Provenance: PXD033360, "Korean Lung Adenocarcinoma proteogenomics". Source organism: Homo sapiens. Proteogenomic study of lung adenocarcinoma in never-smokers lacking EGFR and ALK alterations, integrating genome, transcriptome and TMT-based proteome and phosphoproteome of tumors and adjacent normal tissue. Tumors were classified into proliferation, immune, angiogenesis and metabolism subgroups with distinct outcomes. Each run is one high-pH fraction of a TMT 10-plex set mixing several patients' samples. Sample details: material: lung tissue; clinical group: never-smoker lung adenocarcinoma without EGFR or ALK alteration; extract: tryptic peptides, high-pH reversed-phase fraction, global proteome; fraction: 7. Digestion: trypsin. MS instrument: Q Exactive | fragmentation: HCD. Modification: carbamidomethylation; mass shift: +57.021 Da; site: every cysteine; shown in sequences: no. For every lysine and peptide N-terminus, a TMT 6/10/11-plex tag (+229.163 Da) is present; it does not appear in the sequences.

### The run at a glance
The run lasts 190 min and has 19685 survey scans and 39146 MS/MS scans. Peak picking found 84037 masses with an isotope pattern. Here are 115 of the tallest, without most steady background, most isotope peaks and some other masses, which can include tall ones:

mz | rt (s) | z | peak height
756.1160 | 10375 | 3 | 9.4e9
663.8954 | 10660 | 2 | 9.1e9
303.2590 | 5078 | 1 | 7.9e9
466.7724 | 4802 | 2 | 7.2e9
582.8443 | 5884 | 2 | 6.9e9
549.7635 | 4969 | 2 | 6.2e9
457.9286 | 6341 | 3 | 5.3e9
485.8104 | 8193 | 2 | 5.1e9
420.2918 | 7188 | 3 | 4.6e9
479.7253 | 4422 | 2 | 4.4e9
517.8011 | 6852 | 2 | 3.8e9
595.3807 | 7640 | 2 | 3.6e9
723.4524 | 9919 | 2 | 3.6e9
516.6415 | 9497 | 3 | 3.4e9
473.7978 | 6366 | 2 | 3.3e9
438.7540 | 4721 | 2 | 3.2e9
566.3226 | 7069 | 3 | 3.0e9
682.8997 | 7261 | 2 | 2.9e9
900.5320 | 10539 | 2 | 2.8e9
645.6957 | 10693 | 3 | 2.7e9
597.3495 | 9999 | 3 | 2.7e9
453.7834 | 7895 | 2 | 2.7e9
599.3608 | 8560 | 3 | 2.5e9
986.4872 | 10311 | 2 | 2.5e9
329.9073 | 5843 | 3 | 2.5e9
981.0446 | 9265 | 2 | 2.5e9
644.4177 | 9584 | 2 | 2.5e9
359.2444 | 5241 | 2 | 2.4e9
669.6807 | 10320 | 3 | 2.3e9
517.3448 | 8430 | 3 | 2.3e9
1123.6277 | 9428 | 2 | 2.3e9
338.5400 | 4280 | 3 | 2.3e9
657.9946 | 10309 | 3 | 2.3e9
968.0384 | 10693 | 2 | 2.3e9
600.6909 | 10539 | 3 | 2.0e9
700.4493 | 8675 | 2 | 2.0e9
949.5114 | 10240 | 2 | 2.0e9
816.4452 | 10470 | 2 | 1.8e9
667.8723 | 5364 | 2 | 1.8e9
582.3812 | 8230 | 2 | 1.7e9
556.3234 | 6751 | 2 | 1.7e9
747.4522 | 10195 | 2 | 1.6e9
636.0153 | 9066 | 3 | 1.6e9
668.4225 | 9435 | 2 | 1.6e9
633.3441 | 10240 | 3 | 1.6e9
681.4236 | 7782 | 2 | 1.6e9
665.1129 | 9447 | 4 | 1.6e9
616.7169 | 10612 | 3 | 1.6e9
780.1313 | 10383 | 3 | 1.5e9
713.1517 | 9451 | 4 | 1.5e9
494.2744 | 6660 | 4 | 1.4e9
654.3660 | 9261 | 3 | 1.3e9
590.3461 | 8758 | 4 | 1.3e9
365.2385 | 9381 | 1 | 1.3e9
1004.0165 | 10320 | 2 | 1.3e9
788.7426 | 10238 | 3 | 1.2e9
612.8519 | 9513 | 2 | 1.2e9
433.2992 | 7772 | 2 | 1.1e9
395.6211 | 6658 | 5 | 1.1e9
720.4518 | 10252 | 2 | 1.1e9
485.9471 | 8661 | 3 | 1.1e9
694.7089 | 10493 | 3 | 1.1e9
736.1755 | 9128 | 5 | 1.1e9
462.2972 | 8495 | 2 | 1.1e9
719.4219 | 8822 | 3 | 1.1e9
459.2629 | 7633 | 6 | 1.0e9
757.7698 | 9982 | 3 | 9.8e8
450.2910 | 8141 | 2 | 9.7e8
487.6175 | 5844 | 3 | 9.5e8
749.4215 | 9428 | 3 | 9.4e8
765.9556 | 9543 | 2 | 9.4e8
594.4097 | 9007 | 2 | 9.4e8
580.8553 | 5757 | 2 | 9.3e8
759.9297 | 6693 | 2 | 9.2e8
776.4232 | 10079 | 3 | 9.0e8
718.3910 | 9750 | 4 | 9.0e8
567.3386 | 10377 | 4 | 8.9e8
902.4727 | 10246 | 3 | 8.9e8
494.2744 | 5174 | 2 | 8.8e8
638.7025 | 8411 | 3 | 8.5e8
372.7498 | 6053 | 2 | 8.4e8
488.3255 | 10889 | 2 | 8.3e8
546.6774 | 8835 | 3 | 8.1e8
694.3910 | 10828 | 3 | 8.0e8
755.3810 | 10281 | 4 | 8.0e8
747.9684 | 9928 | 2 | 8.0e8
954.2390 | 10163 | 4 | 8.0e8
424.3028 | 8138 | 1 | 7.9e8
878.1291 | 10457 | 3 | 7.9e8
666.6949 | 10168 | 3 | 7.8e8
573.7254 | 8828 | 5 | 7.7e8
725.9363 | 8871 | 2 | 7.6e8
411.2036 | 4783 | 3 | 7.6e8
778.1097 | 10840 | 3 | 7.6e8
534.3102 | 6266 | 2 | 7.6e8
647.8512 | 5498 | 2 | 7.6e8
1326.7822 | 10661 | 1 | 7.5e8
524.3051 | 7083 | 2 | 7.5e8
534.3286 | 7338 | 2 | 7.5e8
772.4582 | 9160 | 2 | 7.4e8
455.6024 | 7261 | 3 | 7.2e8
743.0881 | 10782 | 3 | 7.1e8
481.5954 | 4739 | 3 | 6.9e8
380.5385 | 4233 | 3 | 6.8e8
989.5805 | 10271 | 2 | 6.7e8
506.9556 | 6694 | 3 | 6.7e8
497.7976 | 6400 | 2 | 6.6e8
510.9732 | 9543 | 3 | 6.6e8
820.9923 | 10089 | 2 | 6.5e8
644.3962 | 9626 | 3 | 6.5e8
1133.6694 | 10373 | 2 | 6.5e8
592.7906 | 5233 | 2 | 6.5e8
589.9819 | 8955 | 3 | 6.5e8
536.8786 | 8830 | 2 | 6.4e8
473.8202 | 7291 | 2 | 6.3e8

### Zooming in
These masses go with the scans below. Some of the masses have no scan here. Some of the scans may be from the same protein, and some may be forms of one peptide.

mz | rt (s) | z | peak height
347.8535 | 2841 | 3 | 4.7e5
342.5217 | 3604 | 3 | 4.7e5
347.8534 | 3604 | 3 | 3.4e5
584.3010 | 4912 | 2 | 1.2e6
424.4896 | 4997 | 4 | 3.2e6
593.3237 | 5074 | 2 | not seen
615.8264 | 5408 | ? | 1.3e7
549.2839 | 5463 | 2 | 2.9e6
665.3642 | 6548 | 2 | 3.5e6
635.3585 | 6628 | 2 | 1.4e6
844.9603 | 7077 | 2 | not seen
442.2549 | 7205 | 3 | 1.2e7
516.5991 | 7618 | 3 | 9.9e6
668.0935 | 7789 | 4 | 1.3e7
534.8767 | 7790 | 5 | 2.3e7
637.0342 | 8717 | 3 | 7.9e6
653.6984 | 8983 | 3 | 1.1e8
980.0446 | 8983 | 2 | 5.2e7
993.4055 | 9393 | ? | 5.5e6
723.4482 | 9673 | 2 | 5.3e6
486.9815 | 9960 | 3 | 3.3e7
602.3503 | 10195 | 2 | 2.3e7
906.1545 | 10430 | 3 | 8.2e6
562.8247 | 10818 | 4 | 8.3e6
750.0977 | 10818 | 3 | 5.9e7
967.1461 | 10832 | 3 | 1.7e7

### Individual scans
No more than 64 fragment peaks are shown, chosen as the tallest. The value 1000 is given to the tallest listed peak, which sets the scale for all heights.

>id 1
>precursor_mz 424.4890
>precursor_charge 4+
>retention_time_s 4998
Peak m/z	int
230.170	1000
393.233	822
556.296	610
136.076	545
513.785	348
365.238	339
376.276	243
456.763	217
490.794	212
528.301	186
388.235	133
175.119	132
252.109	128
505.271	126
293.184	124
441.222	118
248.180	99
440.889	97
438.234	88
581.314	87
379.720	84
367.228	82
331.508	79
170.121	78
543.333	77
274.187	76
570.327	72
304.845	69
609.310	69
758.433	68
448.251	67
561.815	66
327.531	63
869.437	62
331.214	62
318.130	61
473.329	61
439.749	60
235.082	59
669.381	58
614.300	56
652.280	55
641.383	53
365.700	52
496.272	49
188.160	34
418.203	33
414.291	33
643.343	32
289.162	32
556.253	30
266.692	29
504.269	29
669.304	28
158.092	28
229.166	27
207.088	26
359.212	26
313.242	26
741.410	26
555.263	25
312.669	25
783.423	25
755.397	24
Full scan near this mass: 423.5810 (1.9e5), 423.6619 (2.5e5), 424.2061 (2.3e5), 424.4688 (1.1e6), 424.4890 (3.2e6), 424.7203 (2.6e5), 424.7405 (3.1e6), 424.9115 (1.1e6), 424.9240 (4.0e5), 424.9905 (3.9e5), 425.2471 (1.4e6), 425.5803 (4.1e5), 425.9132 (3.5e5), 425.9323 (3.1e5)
Top candidate: YYINHNERK
Probability correct: 99%
Also possible: none
From: Pleckstrin homology domain-containing family A member 5 (PLEKHA5, Q9HAU0)
Explained peaks: 376.276 = y(1), 266.692 = y(2)^2, 331.214 = y(3)^2, 388.235 = y(4)^2, 456.763 = y(5)^2, 304.845 = y(5)^3, 513.785 = y(6)^2, 570.327 = y(7)^2, 393.233 = b(1), 556.296 = b(2), 669.381 = b(3), 783.423 = b(4), 758.433 = y(4)-17, 379.720 = y(4)-17^2, 448.251 = y(5)-17^2, 505.271 = y(6)-17^2, 561.815 = y(7)-17^2, 643.343 = y(8)-17^2, 365.238 = a(1), 528.301 = a(2), 641.383 = a(3), 252.109 = internal NH, 136.076 = immonium Y, 230.170 = tag ion

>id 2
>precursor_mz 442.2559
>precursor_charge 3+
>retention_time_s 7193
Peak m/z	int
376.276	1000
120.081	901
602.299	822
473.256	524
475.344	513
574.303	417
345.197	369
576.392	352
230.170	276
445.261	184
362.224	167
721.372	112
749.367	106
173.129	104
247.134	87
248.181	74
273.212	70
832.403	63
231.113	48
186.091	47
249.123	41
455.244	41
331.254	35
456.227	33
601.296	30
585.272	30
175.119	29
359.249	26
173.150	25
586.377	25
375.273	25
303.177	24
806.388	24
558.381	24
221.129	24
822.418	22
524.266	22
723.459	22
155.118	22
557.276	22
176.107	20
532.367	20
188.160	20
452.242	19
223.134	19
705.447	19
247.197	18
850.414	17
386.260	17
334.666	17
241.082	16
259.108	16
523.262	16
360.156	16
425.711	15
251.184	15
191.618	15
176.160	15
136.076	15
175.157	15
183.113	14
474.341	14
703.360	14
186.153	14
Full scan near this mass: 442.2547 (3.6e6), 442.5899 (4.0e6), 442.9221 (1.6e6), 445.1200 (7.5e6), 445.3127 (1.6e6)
Top candidate: DQEFTVK
Probability correct: 99%
Also possible: none
From: Filamin-A (FLNA, P21333)
Explained peaks: 376.276 = y(1), 475.344 = y(2), 576.392 = y(3), 723.459 = y(4), 345.197 = b(1), 473.256 = b(2), 602.299 = b(3), 749.367 = b(4), 850.414 = b(5), 359.249 = y(1)-17, 558.381 = y(3)-18, 705.447 = y(4)-18, 455.244 = b(2)-18, 456.227 = b(2)-17, 585.272 = b(3)-17, 832.403 = b(5)-18, 445.261 = a(2), 574.303 = a(3), 721.372 = a(4), 822.418 = a(5), 221.129 = internal FT-28, 231.113 = internal FT-18, 249.123 = internal FT, 120.081 = immonium F, 230.170 = tag ion

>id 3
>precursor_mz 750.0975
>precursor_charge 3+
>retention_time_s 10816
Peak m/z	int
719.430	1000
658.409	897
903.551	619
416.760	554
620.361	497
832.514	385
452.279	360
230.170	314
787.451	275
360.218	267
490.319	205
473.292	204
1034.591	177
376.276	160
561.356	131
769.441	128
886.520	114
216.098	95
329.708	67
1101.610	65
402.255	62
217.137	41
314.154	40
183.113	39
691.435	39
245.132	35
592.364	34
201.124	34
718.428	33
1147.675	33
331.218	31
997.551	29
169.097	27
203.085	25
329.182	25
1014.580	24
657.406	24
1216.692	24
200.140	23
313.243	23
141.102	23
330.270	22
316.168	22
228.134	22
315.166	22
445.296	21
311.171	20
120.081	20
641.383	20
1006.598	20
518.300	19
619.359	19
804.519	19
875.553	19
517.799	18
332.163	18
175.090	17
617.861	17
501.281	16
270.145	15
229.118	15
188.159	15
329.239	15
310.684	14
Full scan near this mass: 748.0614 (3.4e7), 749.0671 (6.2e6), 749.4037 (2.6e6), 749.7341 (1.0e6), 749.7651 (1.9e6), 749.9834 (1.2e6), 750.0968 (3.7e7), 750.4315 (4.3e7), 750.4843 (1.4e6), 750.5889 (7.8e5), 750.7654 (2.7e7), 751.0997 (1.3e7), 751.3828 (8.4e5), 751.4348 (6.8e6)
Top candidate: TAAFVLAMLSQVEPANK
Probability correct: 99%
Also possible: none
From: ATP-dependent RNA helicase DDX19B (DDX19B, Q9UMR2)
Explained peaks: 376.276 = y(1), 490.319 = y(2), 561.356 = y(3), 658.409 = y(4), 329.708 = y(4)^2, 787.451 = y(5), 886.520 = y(6), 1014.580 = y(7), 1101.610 = y(8), 331.218 = b(1), 402.255 = b(2), 473.292 = b(3), 620.361 = b(4), 719.430 = b(5), 832.514 = b(6), 903.551 = b(7), 1034.591 = b(8), 1147.675 = b(9), 641.383 = y(4)-17, 769.441 = y(5)-18, 997.551 = y(7)-17, 1216.692 = b(10)-18, 445.296 = a(3), 592.364 = a(4), 691.435 = a(5), 804.519 = a(6), 875.553 = a(7), 1006.598 = a(8), 141.102 = internal PA-28, 169.097 = internal PA, 175.090 = internal AM-28, 183.113 = internal LS-18, 200.140 = internal QV-28, 201.124 = internal LS, 203.085 = internal AM, 216.098 = internal SQ, 217.137 = internal ML-28, 228.134 = internal QV, 229.118 = internal VE, 245.132 = internal ML, 311.171 = internal LSQ-18, 314.154 = internal MLS-18, 315.166 = internal SQV, 316.168 = internal LAM, 329.182 = internal LSQ, 332.163 = internal MLS, 120.081 = immonium F, 230.170 = tag ion

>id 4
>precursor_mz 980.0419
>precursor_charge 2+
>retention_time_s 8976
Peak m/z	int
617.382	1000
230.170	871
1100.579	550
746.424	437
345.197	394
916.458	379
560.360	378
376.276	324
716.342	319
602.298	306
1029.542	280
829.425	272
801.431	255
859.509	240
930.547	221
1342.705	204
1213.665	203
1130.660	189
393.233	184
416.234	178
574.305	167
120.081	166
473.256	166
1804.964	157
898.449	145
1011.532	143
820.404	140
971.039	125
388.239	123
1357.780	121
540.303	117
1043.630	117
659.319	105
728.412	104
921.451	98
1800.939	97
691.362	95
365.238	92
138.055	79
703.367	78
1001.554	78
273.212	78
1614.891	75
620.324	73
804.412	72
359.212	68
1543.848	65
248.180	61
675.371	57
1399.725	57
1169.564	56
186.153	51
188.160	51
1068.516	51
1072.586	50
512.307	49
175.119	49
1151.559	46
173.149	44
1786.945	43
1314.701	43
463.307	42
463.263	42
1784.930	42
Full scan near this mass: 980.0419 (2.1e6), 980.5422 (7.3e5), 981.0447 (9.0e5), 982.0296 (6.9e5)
Top candidate: DAGEGGLSLAIEGPSK
Probability correct: 99%
Also possible: none
From: Filamin-A (FLNA, P21333)
Explained peaks: 376.276 = y(1), 463.307 = y(2), 560.360 = y(3), 617.382 = y(4), 746.424 = y(5), 859.509 = y(6), 930.547 = y(7), 1043.630 = y(8), 1130.660 = y(9), 1357.780 = y(12), 1543.848 = y(14), 1614.891 = y(15), 345.197 = b(1), 416.234 = b(2), 473.256 = b(3), 602.298 = b(4), 659.319 = b(5), 716.342 = b(6), 829.425 = b(7), 916.458 = b(8), 1029.542 = b(9), 1100.579 = b(10), 1213.665 = b(11), 1342.705 = b(12), 1399.725 = b(13), 728.412 = y(5)-18, 898.449 = b(8)-18, 1011.532 = b(9)-18, 388.239 = a(2), 574.305 = a(4), 801.431 = a(7), 1072.586 = a(10), 1314.701 = a(12), 971.039 = precursor-18^2, 230.170 = tag ion

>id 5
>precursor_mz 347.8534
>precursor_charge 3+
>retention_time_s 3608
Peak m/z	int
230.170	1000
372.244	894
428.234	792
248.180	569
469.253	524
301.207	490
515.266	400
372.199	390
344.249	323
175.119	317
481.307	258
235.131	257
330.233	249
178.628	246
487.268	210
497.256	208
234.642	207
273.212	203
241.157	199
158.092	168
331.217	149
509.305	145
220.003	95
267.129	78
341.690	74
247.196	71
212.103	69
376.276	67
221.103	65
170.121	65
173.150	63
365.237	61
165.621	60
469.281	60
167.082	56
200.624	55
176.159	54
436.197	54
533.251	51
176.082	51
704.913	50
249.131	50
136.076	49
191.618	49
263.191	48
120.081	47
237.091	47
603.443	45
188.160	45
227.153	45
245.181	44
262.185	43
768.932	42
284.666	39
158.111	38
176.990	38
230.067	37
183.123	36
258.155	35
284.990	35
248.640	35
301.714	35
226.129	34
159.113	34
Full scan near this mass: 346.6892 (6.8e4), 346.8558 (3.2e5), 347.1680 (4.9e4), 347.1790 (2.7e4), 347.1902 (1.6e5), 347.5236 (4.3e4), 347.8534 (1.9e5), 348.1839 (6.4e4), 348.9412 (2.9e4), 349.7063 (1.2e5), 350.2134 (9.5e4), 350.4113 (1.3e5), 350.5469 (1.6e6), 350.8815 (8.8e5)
Top candidate: AAHPNM[+15.9949]R
Probability correct: 95%
Also possible: none
From: Pleckstrin homology domain-containing family A member 5 (PLEKHA5, Q9HAU0)
Explained peaks: 175.119 = y(1), 436.197 = y(3), 533.251 = y(4), 267.129 = y(4)^2, 301.207 = b(1), 372.244 = b(2), 509.305 = b(3), 158.092 = y(1)-17, 258.155 = y(2)-64, 372.199 = y(3)-64, 469.253 = y(4)-64, 235.131 = y(4)-64^2, 273.212 = a(1), 344.249 = a(2), 481.307 = a(3), 230.170 = tag ion

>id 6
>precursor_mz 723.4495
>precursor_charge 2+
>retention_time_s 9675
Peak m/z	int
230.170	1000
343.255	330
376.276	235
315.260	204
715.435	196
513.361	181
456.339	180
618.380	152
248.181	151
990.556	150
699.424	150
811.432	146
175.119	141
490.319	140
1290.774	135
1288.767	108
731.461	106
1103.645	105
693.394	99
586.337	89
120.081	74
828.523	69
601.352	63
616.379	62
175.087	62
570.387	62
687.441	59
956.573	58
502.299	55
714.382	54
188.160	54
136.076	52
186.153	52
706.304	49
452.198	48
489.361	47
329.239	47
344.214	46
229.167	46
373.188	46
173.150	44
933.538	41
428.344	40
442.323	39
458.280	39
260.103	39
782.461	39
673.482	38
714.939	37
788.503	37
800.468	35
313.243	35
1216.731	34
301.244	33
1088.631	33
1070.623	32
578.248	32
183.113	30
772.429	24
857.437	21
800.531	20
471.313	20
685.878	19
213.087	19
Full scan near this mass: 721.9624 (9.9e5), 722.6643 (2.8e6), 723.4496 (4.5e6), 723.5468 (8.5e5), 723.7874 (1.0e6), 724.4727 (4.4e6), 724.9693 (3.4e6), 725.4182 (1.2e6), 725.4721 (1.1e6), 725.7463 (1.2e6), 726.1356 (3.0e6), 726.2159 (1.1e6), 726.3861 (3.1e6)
Top candidate: LLGW[+15.9949]IQNK
Probability correct: 90%
Also possible: none
From: Filamin-A (FLNA, P21333) (or a close relative)
Explained peaks: 376.276 = y(1), 490.319 = y(2), 618.380 = y(3), 731.461 = y(4), 933.538 = y(5), 990.556 = y(6), 1103.645 = y(7), 343.255 = b(1), 456.339 = b(2), 513.361 = b(3), 715.435 = b(4), 828.523 = b(5), 956.573 = b(6), 1070.623 = b(7), 601.352 = y(3)-17, 315.260 = a(1), 428.344 = a(2), 687.441 = a(4), 714.939 = precursor-17^2, 373.188 = internal LGW[+15.9949], 230.170 = tag ion

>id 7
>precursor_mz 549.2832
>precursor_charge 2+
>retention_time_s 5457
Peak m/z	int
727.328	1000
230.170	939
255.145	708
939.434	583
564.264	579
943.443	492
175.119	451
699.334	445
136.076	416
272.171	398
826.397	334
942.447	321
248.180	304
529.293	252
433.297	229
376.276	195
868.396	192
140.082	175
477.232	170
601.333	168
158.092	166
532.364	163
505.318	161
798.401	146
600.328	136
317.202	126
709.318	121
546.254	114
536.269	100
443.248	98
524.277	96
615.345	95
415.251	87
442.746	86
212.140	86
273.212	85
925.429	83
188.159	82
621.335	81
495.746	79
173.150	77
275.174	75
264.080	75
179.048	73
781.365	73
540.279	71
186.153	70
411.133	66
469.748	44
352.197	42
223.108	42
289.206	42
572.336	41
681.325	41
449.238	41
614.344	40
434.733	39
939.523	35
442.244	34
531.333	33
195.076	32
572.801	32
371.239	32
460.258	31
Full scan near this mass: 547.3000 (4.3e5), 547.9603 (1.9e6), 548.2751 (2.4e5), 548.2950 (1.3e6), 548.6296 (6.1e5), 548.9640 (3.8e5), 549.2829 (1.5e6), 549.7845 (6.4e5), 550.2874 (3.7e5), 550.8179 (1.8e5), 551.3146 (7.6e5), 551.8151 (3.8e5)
Top candidate: SCSYVPR
Probability correct: 99%
Also possible: none
From: Filamin-A (FLNA, P21333)
Explained peaks: 175.119 = y(1), 272.171 = y(2), 371.239 = y(3), 621.335 = y(5), 781.365 = y(6), 317.202 = b(1), 477.232 = b(2), 564.264 = b(3), 727.328 = b(4), 826.397 = b(5), 158.092 = y(1)-17, 255.145 = y(2)-17, 546.254 = b(3)-18, 709.318 = b(4)-18, 289.206 = a(1), 449.238 = a(2), 536.269 = a(3), 699.334 = a(4), 798.401 = a(5), 540.279 = precursor-18^2, 411.133 = internal CSY, 136.076 = immonium Y, 230.170 = tag ion

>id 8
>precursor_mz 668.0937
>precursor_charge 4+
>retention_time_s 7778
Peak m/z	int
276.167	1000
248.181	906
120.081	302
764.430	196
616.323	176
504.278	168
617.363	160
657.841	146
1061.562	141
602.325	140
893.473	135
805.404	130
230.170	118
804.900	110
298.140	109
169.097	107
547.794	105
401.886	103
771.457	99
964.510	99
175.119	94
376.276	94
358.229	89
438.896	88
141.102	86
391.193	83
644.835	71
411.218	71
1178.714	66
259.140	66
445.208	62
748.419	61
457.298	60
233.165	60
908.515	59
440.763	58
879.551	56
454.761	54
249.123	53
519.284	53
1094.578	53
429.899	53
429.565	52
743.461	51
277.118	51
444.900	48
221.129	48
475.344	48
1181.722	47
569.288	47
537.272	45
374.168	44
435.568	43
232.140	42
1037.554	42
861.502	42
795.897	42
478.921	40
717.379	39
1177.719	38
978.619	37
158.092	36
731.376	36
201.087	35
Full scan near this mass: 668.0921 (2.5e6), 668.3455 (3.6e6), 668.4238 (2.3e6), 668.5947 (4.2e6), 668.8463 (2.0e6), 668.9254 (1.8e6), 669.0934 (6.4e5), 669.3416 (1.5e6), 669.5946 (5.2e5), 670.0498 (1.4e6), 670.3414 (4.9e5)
Top candidate: VSGQGLHEGHTFEPAEFIIDTR
Probability correct: 99%
Also possible: none
From: Filamin-A (FLNA, P21333)
Explained peaks: 175.119 = y(1), 276.167 = y(2), 391.193 = y(3), 504.278 = y(4), 617.363 = y(5), 764.430 = y(6), 893.473 = y(7), 964.510 = y(8), 1061.562 = y(9), 771.457 = b(6), 908.515 = b(7), 454.761 = b(7)^2, 1037.554 = b(8), 519.284 = b(8)^2, 1094.578 = b(9), 547.794 = b(9)^2, 616.323 = b(10)^2, 411.218 = b(10)^3, 444.900 = b(11)^3, 804.900 = b(13)^2, 569.288 = b(14)^3, 158.092 = y(1)-17, 259.140 = y(2)-17, 374.168 = y(3)-17, 657.841 = b(11)-18^2, 731.376 = b(12)-18^2, 795.897 = b(13)-18^2, 743.461 = a(6), 141.102 = internal PA-28, 169.097 = internal PA, 201.087 = internal AE, 221.129 = internal TF-28, 249.123 = internal TF, 277.118 = internal FE, 298.140 = internal EPA, 445.208 = internal FEPA, 120.081 = immonium F, 230.170 = tag ion, 805.404 = b(13)^2+i

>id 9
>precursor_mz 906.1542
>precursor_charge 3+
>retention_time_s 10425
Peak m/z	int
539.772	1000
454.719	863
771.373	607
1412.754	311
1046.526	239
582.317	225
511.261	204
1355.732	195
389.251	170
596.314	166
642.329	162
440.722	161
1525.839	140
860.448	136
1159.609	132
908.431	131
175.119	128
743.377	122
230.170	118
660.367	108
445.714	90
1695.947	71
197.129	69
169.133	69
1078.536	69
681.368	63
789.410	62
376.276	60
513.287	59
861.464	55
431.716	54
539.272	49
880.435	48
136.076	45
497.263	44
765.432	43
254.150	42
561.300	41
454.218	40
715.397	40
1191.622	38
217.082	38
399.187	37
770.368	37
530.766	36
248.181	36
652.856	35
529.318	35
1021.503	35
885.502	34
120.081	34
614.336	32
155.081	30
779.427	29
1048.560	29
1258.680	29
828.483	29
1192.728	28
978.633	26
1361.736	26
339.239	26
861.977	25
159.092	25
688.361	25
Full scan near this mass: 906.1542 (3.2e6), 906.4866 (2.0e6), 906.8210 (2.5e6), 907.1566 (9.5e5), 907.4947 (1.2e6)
Top candidate: GPEEEHLGILGPVIWAEVGDTIR
Probability correct: 99%
Also possible: none
From: Ceruloplasmin (CP, P00450)
Explained peaks: 175.119 = y(1), 389.251 = y(3), 561.300 = y(5), 660.367 = y(6), 789.410 = y(7), 860.448 = y(8), 1046.526 = y(9), 1159.609 = y(10), 1258.680 = y(11), 1355.732 = y(12), 1412.754 = y(13), 1525.839 = y(14), 1695.947 = y(16), 513.287 = b(3), 642.329 = b(4), 771.373 = b(5), 908.431 = b(6), 454.719 = b(6)^2, 511.261 = b(7)^2, 1078.536 = b(8), 539.772 = b(8)^2, 1191.622 = b(9), 596.314 = b(9)^2, 652.856 = b(10)^2, 1361.736 = b(11), 681.368 = b(11)^2, 779.427 = b(13)^2, 445.714 = b(6)-18^2, 530.766 = b(8)-18^2, 614.336 = a(4), 743.377 = a(5), 880.435 = a(6), 155.081 = internal GP, 169.133 = internal PV-28, 197.129 = internal PV, 217.082 = internal DT, 254.150 = internal GPV, 159.092 = immonium W, 230.170 = tag ion

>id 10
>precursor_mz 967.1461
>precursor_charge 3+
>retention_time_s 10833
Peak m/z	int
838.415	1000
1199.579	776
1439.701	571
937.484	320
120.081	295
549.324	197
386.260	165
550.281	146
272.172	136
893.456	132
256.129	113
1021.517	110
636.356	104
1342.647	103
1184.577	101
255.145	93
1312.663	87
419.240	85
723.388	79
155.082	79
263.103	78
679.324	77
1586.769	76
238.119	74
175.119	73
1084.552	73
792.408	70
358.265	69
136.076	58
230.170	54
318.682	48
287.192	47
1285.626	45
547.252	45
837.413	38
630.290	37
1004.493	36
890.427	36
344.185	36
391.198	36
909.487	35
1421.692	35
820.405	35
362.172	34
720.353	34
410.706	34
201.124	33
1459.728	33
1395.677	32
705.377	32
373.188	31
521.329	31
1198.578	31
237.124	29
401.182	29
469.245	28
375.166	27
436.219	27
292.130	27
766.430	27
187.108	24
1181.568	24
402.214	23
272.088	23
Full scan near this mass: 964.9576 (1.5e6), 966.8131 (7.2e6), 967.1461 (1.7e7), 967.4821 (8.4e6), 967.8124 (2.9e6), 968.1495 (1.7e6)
Top candidate: GVYSSDVFDIFPGTYQTLEMFPR selected as M+1
Probability correct: 99%
Also possible: none
From: Ceruloplasmin (CP, P00450)
Explained peaks: 175.119 = y(1), 272.172 = y(2), 419.240 = y(3), 550.281 = y(4), 679.324 = y(5), 792.408 = y(6), 893.456 = y(7), 1021.517 = y(8), 1184.577 = y(9), 1285.626 = y(10), 1342.647 = y(11), 1439.701 = y(12), 720.353 = y(12)^2, 1586.769 = y(13), 287.192 = b(1), 386.260 = b(2), 549.324 = b(3), 636.356 = b(4), 723.388 = b(5), 838.415 = b(6), 937.484 = b(7), 1084.552 = b(8), 1199.579 = b(9), 1312.663 = b(10), 1459.728 = b(11), 255.145 = y(2)-17, 402.214 = y(3)-17, 1004.493 = y(8)-17, 1421.692 = y(12)-18, 705.377 = b(5)-18, 820.405 = b(6)-18, 1181.568 = b(9)-18, 358.265 = a(2), 521.329 = a(3), 909.487 = a(7), 155.082 = internal PG, 238.119 = internal PGT-18, 256.129 = internal PGT, 263.103 = internal FD, 292.130 = internal YQ, 344.185 = internal TLE, 362.172 = internal DVF, 547.252 = internal PGTYQ, 120.081 = immonium F, 136.076 = immonium Y, 230.170 = tag ion

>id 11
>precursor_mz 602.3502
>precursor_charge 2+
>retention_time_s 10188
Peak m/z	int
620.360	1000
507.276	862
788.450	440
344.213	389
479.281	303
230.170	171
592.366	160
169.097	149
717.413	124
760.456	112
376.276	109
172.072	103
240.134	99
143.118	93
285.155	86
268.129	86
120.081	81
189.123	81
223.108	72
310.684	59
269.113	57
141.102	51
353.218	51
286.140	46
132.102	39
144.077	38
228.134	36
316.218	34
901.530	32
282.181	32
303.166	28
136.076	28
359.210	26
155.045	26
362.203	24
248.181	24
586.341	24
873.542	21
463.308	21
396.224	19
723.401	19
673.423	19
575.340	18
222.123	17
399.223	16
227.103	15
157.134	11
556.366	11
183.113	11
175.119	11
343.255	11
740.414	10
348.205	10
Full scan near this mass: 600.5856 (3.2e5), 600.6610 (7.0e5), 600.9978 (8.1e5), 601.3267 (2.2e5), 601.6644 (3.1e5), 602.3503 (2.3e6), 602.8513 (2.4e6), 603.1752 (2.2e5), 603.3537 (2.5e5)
Top candidate: NYLPAINGI
Probability correct: 99%
Also possible: none
From: Small COPII coat GTPase SAR1A (SAR1A, Q9NR31) (or a close relative)
Explained peaks: 132.102 = y(1), 189.123 = y(2), 303.166 = y(3), 344.213 = b(1), 507.276 = b(2), 620.360 = b(3), 717.413 = b(4), 788.450 = b(5), 901.530 = b(6), 285.155 = y(3)-18, 286.140 = y(3)-17, 399.223 = y(4)-17, 316.218 = a(1), 479.281 = a(2), 592.366 = a(3), 760.456 = a(5), 873.542 = a(6), 141.102 = internal PA-28, 144.077 = internal NG-28, 169.097 = internal PA, 172.072 = internal NG, 228.134 = internal IN, 282.181 = internal LPA, 396.224 = internal PAIN, 136.076 = immonium Y, 230.170 = tag ion

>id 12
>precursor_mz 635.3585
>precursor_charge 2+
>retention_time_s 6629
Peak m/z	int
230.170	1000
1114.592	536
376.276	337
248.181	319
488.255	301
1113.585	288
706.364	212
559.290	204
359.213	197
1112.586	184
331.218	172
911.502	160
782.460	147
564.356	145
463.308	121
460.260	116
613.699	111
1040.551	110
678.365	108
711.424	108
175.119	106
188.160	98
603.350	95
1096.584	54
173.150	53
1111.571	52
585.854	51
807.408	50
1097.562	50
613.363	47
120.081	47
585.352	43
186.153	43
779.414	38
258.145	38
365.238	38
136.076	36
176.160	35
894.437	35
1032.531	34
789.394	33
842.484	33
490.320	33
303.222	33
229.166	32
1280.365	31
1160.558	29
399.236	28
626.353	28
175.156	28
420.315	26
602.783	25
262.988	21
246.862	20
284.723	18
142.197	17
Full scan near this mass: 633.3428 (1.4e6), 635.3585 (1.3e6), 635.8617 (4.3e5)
Top candidate: EEAFTSK
Probability correct: 99%
Also possible: none
From: Alpha-1-antichymotrypsin (SERPINA3, P01011)
Explained peaks: 376.276 = y(1), 463.308 = y(2), 564.356 = y(3), 711.424 = y(4), 782.460 = y(5), 911.502 = y(6), 359.213 = b(1), 488.255 = b(2), 559.290 = b(3), 706.364 = b(4), 807.408 = b(5), 894.437 = b(6), 789.394 = b(5)-18, 331.218 = a(1), 460.260 = a(2), 678.365 = a(4), 779.414 = a(5), 626.353 = precursor-18^2, 120.081 = immonium F, 230.170 = tag ion

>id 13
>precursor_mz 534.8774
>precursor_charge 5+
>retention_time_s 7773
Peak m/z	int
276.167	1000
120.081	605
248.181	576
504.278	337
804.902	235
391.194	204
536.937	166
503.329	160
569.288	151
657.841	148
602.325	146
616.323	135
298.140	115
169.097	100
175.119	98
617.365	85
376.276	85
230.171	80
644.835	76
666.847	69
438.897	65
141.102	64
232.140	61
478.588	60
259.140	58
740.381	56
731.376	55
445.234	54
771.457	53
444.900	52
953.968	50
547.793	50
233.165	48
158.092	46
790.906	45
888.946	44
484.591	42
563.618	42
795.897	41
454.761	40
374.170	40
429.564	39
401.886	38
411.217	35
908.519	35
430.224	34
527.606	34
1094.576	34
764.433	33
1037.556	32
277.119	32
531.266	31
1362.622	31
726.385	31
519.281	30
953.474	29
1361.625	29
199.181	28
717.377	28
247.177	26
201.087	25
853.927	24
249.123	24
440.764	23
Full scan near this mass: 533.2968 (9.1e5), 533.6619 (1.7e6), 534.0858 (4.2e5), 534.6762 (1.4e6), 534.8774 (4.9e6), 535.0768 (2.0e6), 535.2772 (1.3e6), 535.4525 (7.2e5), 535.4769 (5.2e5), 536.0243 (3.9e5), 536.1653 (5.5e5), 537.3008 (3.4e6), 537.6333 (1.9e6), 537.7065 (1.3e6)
Top candidate: VSGQGLHEGHTFEPAEFIIDTR selected as M+1
Probability correct: 99%
Also possible: none
From: Filamin-A (FLNA, P21333)
Explained peaks: 175.119 = y(1), 276.167 = y(2), 391.194 = y(3), 504.278 = y(4), 617.365 = y(5), 764.433 = y(6), 771.457 = b(6), 908.519 = b(7), 454.761 = b(7)^2, 1037.556 = b(8), 519.281 = b(8)^2, 1094.576 = b(9), 547.793 = b(9)^2, 616.323 = b(10)^2, 411.217 = b(10)^3, 666.847 = b(11)^2, 444.900 = b(11)^3, 740.381 = b(12)^2, 804.902 = b(13)^2, 536.937 = b(13)^3, 569.288 = b(14)^3, 888.946 = b(15)^2, 953.474 = b(16)^2, 158.092 = y(1)-17, 259.140 = y(2)-17, 374.170 = y(3)-17, 657.841 = b(11)-18^2, 731.376 = b(12)-18^2, 795.897 = b(13)-18^2, 531.266 = precursor-17^5, 141.102 = internal PA-28, 169.097 = internal PA, 201.087 = internal AE, 249.123 = internal TF, 277.119 = internal FE, 298.140 = internal EPA, 120.081 = immonium F, 230.171 = tag ion, 445.234 = b(11)^3+i, 953.968 = b(16)^2+i

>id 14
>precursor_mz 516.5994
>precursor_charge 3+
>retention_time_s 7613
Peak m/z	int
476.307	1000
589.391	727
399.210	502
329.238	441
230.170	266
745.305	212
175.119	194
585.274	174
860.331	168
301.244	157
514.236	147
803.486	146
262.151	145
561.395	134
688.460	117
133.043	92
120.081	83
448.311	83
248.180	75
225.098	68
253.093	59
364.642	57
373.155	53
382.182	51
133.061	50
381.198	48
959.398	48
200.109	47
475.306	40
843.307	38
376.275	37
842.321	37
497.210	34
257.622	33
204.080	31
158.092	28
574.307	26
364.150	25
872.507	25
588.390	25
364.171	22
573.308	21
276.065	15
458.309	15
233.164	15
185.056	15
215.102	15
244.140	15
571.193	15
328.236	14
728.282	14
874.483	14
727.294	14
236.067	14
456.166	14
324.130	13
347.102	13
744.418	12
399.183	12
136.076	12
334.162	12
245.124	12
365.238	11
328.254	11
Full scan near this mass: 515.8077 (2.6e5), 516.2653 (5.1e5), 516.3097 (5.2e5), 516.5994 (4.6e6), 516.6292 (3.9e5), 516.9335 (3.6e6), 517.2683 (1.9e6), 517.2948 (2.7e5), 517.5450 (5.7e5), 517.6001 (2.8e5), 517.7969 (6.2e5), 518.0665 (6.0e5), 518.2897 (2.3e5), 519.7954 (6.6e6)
Top candidate: VFLVDCADHSR
Probability correct: 99%
Also possible: none
From: Small COPII coat GTPase SAR1A (SAR1A, Q9NR31)
Explained peaks: 175.119 = y(1), 262.151 = y(2), 399.210 = y(3), 200.109 = y(3)^2, 514.236 = y(4), 257.622 = y(4)^2, 585.274 = y(5), 745.305 = y(6), 373.155 = y(6)^2, 860.331 = y(7), 959.398 = y(8), 329.238 = b(1), 476.307 = b(2), 589.391 = b(3), 688.460 = b(4), 803.486 = b(5), 158.092 = y(1)-17, 244.140 = y(2)-18, 245.124 = y(2)-17, 381.198 = y(3)-18, 382.182 = y(3)-17, 497.210 = y(4)-17, 727.294 = y(6)-18, 728.282 = y(6)-17, 364.150 = y(6)-18^2, 364.642 = y(6)-17^2, 842.321 = y(7)-18, 843.307 = y(7)-17, 301.244 = a(1), 448.311 = a(2), 561.395 = a(3), 215.102 = internal VD, 225.098 = internal HS, 253.093 = internal DH, 276.065 = internal DC, 324.130 = internal ADH, 347.102 = internal DCA, 120.081 = immonium F, 133.043 = immonium C(cam), 230.170 = tag ion

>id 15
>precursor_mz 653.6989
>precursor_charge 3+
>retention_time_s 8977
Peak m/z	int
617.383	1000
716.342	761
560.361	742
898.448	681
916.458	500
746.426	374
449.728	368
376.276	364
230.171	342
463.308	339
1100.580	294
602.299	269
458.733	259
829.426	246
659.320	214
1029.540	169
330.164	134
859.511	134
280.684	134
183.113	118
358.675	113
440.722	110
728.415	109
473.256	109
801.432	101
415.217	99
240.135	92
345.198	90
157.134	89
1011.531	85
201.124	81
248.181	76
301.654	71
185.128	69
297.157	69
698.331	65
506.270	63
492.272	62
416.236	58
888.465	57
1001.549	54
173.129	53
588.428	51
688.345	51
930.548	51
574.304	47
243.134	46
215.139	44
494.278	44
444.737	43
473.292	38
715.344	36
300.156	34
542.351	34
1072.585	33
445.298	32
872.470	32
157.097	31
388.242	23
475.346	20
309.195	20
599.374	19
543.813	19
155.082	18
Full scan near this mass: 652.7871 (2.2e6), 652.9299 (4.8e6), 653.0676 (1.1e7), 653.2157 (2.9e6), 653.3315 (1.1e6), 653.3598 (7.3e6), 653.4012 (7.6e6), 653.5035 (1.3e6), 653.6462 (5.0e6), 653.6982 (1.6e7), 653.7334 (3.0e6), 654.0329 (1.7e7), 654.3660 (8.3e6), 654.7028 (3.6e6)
The same neutral mass as scan 4, at another charge and at about the same time. Recurring here: scan 4's b(10), y(1), y(2), y(3), y(4), y(5), y(6) and y(7).
Top candidate: DAGEGGLSLAIEGPSK
Probability correct: 99%
Also possible: none
From: Filamin-A (FLNA, P21333)
Explained peaks: 376.276 = y(1), 463.308 = y(2), 560.361 = y(3), 280.684 = y(3)^2, 617.383 = y(4), 309.195 = y(4)^2, 746.426 = y(5), 859.511 = y(6), 930.548 = y(7), 345.198 = b(1), 416.236 = b(2), 473.256 = b(3), 602.299 = b(4), 659.320 = b(5), 716.342 = b(6), 829.426 = b(7), 916.458 = b(8), 1029.540 = b(9), 1100.580 = b(10), 445.298 = y(2)-18, 542.351 = y(3)-18, 599.374 = y(4)-18, 728.415 = y(5)-18, 698.331 = b(6)-18, 898.448 = b(8)-18, 1011.531 = b(9)-18, 388.242 = a(2), 574.304 = a(4), 688.345 = a(6), 801.432 = a(7), 888.465 = a(8), 1001.549 = a(9), 1072.585 = a(10), 155.082 = internal GP, 157.134 = internal LA-28, 173.129 = internal LS-28, 183.113 = internal LS-18, 185.128 = internal LA, 201.124 = internal LS, 215.139 = internal IE-28, 243.134 = internal IE, 300.156 = internal IEG, 230.171 = tag ion

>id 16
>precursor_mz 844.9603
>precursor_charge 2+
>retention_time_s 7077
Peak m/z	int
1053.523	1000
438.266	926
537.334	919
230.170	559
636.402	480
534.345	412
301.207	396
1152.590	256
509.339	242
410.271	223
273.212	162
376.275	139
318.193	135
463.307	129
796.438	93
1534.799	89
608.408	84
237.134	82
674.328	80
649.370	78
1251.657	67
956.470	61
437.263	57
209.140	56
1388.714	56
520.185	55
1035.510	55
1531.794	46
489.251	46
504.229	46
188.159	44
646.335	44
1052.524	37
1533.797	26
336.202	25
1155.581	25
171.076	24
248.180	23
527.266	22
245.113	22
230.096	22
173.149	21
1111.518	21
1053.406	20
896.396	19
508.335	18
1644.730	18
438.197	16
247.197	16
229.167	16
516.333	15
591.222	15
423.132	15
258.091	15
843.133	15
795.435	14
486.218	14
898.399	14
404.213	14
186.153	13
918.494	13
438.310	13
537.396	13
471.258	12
Top candidate: AHVVPCFDASK
Probability correct: 99%
Also possible: none
From: Filamin-A (FLNA, P21333)
Explained peaks: 376.275 = y(1), 463.307 = y(2), 534.345 = y(3), 649.370 = y(4), 796.438 = y(5), 956.470 = y(6), 1053.523 = y(7), 527.266 = y(7)^2, 1152.590 = y(8), 1251.657 = y(9), 1388.714 = y(10), 301.207 = b(1), 438.266 = b(2), 537.334 = b(3), 636.402 = b(4), 1155.581 = b(8), 516.333 = y(3)-18, 1035.510 = y(7)-18, 273.212 = a(1), 410.271 = a(2), 509.339 = a(3), 608.408 = a(4), 209.140 = internal HV-28, 230.096 = internal PC-28, 237.134 = internal HV, 258.091 = internal PC, 336.202 = internal HVV, 423.132 = internal CFD, 504.229 = internal VPCF, 520.185 = internal PCFD, 591.222 = internal PCFDA, 230.170 = tag ion

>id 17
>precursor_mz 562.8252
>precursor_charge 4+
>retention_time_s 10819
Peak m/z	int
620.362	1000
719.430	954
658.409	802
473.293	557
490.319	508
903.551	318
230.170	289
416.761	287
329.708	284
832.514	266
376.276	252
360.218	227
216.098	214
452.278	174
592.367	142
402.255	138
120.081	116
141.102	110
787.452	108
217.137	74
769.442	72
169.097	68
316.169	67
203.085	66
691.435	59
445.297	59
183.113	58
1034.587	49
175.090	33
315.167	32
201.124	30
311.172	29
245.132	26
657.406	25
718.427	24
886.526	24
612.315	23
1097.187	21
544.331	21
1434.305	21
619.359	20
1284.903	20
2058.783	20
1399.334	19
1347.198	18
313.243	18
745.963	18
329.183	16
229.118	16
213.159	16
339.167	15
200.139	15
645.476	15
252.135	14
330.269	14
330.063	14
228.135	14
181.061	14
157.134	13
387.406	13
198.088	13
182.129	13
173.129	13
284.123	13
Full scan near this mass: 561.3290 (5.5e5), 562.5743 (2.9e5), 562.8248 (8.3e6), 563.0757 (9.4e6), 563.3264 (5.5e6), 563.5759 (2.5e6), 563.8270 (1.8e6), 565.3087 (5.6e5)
The same neutral mass as scan 3, at another charge and at about the same time. Recurring here: that scan's b(7), b(8), y(1), y(2), y(4), y(4)^2, y(5) and y(6).
Top candidate: TAAFVLAMLSQVEPANK
Probability correct: 99%
Also possible: none
From: ATP-dependent RNA helicase DDX19B (DDX19B, Q9UMR2)
Explained peaks: 376.276 = y(1), 490.319 = y(2), 658.409 = y(4), 329.708 = y(4)^2, 787.452 = y(5), 886.526 = y(6), 402.255 = b(2), 473.293 = b(3), 620.362 = b(4), 719.430 = b(5), 832.514 = b(6), 903.551 = b(7), 1034.587 = b(8), 544.331 = y(3)-17, 769.442 = y(5)-18, 445.297 = a(3), 592.367 = a(4), 691.435 = a(5), 141.102 = internal PA-28, 169.097 = internal PA, 173.129 = internal LS-28, 175.090 = internal AM-28, 183.113 = internal LS-18, 198.088 = internal SQ-18, 200.139 = internal QV-28, 201.124 = internal LS, 203.085 = internal AM, 213.159 = internal VL, 216.098 = internal SQ, 217.137 = internal ML-28, 228.135 = internal QV, 229.118 = internal VE, 245.132 = internal ML, 311.172 = internal LSQ-18, 315.167 = internal SQV, 316.169 = internal LAM, 329.183 = internal LSQ, 120.081 = immonium F, 230.170 = tag ion

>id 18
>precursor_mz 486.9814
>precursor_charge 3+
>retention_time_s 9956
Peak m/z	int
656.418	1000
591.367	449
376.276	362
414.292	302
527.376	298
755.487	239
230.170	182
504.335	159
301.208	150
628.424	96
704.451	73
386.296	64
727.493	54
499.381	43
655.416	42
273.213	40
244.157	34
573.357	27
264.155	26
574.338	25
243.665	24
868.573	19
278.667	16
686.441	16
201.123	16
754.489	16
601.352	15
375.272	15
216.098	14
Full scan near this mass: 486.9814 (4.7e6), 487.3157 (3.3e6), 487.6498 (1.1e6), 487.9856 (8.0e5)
Top candidate: ALLEVLSQK
Probability correct: 99%
Also possible: none
From: Filamin-A (FLNA, P21333) (or a close relative)
Explained peaks: 376.276 = y(1), 504.335 = y(2), 591.367 = y(3), 704.451 = y(4), 301.208 = b(1), 414.292 = b(2), 527.376 = b(3), 656.418 = b(4), 755.487 = b(5), 868.573 = b(6), 244.157 = y(2)-17^2, 573.357 = y(3)-18, 574.338 = y(3)-17, 686.441 = y(4)-18, 273.213 = a(1), 386.296 = a(2), 499.381 = a(3), 628.424 = a(4), 727.493 = a(5), 201.123 = internal LS, 216.098 = internal SQ, 230.170 = tag ion

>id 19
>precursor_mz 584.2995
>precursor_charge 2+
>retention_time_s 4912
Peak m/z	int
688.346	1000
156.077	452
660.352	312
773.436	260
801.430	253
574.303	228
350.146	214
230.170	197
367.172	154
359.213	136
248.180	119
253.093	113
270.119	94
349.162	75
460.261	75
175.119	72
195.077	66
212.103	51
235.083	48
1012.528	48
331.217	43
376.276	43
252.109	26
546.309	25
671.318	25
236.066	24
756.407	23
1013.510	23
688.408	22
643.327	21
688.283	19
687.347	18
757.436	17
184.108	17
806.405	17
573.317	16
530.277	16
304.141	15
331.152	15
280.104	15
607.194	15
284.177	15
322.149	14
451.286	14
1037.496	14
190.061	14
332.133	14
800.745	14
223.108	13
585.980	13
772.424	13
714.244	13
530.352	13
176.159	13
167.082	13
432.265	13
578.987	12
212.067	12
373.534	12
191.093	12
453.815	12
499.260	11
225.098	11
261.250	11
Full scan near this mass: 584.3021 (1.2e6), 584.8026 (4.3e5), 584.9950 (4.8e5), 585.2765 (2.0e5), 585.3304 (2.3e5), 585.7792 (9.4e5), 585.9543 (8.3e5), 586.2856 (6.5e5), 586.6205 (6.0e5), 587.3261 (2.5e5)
Top candidate: ETNNIPNH
Probability correct: 99%
Also possible: none
From: Pleckstrin homology domain-containing family A member 5 (PLEKHA5, Q9HAU0)
Explained peaks: 156.077 = y(1), 270.119 = y(2), 367.172 = y(3), 359.213 = b(1), 460.261 = b(2), 574.303 = b(3), 688.346 = b(4), 801.430 = b(5), 1012.528 = b(7), 252.109 = y(2)-18, 253.093 = y(2)-17, 349.162 = y(3)-18, 350.146 = y(3)-17, 671.318 = b(4)-17, 331.217 = a(1), 432.265 = a(2), 546.309 = a(3), 660.352 = a(4), 773.436 = a(5), 184.108 = internal PN-28, 212.103 = internal PN, 230.170 = tag ion

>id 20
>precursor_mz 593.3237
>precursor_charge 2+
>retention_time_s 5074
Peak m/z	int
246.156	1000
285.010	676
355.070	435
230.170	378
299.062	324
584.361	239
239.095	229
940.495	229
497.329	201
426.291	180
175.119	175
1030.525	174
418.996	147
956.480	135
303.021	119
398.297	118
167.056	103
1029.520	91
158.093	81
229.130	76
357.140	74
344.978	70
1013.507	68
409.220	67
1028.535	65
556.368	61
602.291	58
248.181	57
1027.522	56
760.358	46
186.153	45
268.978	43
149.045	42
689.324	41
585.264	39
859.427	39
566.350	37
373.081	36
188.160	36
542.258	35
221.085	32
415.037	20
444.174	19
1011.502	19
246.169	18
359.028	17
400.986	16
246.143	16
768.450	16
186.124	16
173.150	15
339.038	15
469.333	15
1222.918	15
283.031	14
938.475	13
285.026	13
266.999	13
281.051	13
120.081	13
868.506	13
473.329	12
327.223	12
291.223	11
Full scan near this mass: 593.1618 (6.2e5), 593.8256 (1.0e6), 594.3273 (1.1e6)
Top candidate: PVASPSGDAR
Probability correct: 99%
Also possible: none
From: Filamin-A (FLNA, P21333)
Explained peaks: 175.119 = y(1), 246.156 = y(2), 602.291 = y(6), 689.324 = y(7), 760.358 = y(8), 859.427 = y(9), 327.223 = b(1), 426.291 = b(2), 497.329 = b(3), 584.361 = b(4), 768.450 = b(6), 940.495 = b(8), 158.093 = y(1)-17, 229.130 = y(2)-17, 585.264 = y(6)-17, 566.350 = b(4)-18, 398.297 = a(2), 469.333 = a(3), 556.368 = a(4), 357.140 = internal PSGD, 230.170 = tag ion

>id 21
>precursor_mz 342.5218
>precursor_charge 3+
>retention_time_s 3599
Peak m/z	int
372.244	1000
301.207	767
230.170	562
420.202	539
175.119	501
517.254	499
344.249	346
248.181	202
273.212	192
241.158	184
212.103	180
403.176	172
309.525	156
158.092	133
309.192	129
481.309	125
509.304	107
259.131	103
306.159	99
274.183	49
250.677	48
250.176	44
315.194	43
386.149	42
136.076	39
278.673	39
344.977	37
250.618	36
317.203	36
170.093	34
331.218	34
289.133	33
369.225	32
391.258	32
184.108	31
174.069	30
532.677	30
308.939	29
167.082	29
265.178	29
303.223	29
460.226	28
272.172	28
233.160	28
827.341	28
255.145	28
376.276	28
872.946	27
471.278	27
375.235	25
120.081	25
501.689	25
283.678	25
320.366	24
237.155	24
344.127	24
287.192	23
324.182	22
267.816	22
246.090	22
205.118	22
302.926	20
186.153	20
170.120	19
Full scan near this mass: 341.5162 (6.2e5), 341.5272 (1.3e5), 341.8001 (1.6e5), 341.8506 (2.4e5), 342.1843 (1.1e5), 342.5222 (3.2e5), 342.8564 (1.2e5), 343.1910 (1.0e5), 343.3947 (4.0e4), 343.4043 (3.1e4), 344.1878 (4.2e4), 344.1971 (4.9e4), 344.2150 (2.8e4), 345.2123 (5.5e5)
Relative to scan 5, the neutral mass is about 15.99 Da lighter. Recurring here: scan 5's b(1), b(2), b(3) and y(1). Moved by the same mass, divided by the ion's charge: scan 5's y(3) to 420.202, y(4) to 517.254, y(4)^2 to 259.131.
Top candidate: AAHPNMR
Probability correct: 99%
Also possible: none
From: Pleckstrin homology domain-containing family A member 5 (PLEKHA5, Q9HAU0)
Explained peaks: 175.119 = y(1), 306.159 = y(2), 420.202 = y(3), 517.254 = y(4), 259.131 = y(4)^2, 301.207 = b(1), 372.244 = b(2), 509.304 = b(3), 158.092 = y(1)-17, 289.133 = y(2)-17, 403.176 = y(3)-17, 250.618 = y(4)-17^2, 273.212 = a(1), 344.249 = a(2), 481.309 = a(3), 184.108 = internal PN-28, 212.103 = internal PN, 246.090 = internal NM, 230.170 = tag ion

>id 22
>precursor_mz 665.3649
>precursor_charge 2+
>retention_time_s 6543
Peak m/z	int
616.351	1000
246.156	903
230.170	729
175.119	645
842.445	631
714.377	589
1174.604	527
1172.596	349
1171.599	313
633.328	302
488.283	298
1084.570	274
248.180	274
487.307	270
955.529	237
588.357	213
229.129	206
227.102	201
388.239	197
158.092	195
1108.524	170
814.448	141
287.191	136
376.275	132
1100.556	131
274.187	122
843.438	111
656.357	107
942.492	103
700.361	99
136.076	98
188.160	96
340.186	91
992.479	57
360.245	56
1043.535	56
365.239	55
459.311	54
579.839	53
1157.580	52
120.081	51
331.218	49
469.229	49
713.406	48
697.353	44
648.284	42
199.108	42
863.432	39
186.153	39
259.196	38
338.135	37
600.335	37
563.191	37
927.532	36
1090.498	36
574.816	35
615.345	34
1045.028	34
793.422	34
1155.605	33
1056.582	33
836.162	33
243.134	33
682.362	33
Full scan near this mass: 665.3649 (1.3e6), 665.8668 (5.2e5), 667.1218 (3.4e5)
Top candidate: GTVEPQ[+0.9840]LEAR
Probability correct: 99%
Also possible: none
From: Filamin-A (FLNA, P21333)
Explained peaks: 175.119 = y(1), 246.156 = y(2), 488.283 = y(4), 714.377 = y(6), 942.492 = y(8), 1043.535 = y(9), 287.191 = b(1), 388.239 = b(2), 487.307 = b(3), 616.351 = b(4), 713.406 = b(5), 842.445 = b(6), 955.529 = b(7), 1084.570 = b(8), 1155.605 = b(9), 158.092 = y(1)-17, 229.129 = y(2)-17, 697.353 = y(6)-17, 259.196 = a(1), 360.245 = a(2), 459.311 = a(3), 588.357 = a(4), 814.448 = a(6), 927.532 = a(7), 1056.582 = a(8), 656.357 = precursor-18^2, 199.108 = internal EP-28, 227.102 = internal EP, 243.134 = internal Q[+0.9840]L, 340.186 = internal PQ[+0.9840]L, 469.229 = internal EPQ[+0.9840]L, 230.170 = tag ion

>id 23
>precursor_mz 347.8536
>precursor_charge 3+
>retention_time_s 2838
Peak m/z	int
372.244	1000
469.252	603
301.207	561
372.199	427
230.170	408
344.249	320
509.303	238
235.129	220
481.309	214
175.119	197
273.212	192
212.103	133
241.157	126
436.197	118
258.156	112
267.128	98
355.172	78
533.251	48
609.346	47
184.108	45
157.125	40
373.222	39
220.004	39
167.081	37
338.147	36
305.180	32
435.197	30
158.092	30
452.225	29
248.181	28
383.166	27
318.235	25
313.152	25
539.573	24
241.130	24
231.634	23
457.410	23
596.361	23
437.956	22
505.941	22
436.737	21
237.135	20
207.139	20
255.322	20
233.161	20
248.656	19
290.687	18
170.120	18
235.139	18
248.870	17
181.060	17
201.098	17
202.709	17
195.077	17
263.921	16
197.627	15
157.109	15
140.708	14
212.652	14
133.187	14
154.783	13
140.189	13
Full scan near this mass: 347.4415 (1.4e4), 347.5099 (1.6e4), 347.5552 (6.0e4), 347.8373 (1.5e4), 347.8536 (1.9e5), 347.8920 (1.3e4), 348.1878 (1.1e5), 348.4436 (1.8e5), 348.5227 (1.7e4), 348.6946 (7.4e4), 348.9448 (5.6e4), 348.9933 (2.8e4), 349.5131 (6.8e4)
The same precursor as scan 5, but 13 min earlier. The peaks in common include that scan's b(1), b(2), b(3), y(1), y(3), y(4) and y(4)^2.
Top candidate: AAHPNM[+15.9949]R
Probability correct: 95%
Also possible: none
From: Pleckstrin homology domain-containing family A member 5 (PLEKHA5, Q9HAU0)
Explained peaks: 175.119 = y(1), 436.197 = y(3), 533.251 = y(4), 267.128 = y(4)^2, 301.207 = b(1), 372.244 = b(2), 509.303 = b(3), 157.109 = y(1)-18, 158.092 = y(1)-17, 258.156 = y(2)-64, 372.199 = y(3)-64, 469.252 = y(4)-64, 235.129 = y(4)-64^2, 273.212 = a(1), 344.249 = a(2), 481.309 = a(3), 184.108 = internal PN-28, 212.103 = internal PN, 230.170 = tag ion

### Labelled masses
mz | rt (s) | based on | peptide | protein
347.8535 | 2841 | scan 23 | AAHPNM[+15.9949]R | PLEKHA5
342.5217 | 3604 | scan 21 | AAHPNMR | PLEKHA5
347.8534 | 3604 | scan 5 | AAHPNM[+15.9949]R | PLEKHA5
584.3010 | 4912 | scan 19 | ETNNIPNH | PLEKHA5
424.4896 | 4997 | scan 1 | YYINHNERK | PLEKHA5
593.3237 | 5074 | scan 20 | PVASPSGDAR | FLNA
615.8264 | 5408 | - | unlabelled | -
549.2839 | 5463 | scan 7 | SCSYVPR | FLNA
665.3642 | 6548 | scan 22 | GTVEPQ[+0.9840]LEAR | FLNA
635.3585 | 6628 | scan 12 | EEAFTSK | SERPINA3
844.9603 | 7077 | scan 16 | AHVVPCFDASK | FLNA
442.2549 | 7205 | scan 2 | DQEFTVK | FLNA
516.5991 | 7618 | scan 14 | VFLVDCADHSR | SAR1A
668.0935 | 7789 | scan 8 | VSGQGLHEGHTFEPAEFIIDTR | FLNA
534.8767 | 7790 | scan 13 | VSGQGLHEGHTFEPAEFIIDTR selected as M+1 | FLNA
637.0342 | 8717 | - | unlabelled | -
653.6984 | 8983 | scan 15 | DAGEGGLSLAIEGPSK | FLNA
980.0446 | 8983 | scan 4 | DAGEGGLSLAIEGPSK | FLNA
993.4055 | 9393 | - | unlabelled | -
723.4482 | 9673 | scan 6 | LLGW[+15.9949]IQNK | FLNA (or a close relative)
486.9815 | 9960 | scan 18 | ALLEVLSQK | FLNA (or a close relative)
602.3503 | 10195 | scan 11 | NYLPAINGI | SAR1A (or a close relative)
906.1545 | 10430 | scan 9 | GPEEEHLGILGPVIWAEVGDTIR | CP
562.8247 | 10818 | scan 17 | TAAFVLAMLSQVEPANK | DDX19B
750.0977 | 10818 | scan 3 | TAAFVLAMLSQVEPANK | DDX19B
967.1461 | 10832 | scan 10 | GVYSSDVFDIFPGTYQTLEMFPR selected as M+1 | CP

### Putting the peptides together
- Scans 1, 5, 19, 21 and 23: 3 peptides of Pleckstrin homology domain-containing family A member 5 (PLEKHA5, Q9HAU0). These scans cover residues 73-81, 238-244 and 289-296 of its 1116 residues.
- Scans 2, 4, 6, 7, 8, 13, 15, 16, 18, 20 and 22: 9 peptides of Filamin-A (FLNA, P21333). These scans cover residues 79-87, 172-179, 428-437, 732-738, 988-994, 1152-1162, 1892-1907, 2052-2073 and 2324-2333 of its 2647 residues. 2 of the peptides could also come from a close relative.
- Scans 9 and 10: 2 peptides of Ceruloplasmin (CP, P00450). These scans cover residues 440-462 and 1009-1031 of its 1065 residues.
- Scans 11 and 14: 2 peptides of Small COPII coat GTPase SAR1A (SAR1A, Q9NR31). These scans cover residues 88-107 of its 198 residues. 1 of the peptides could also come from a close relative.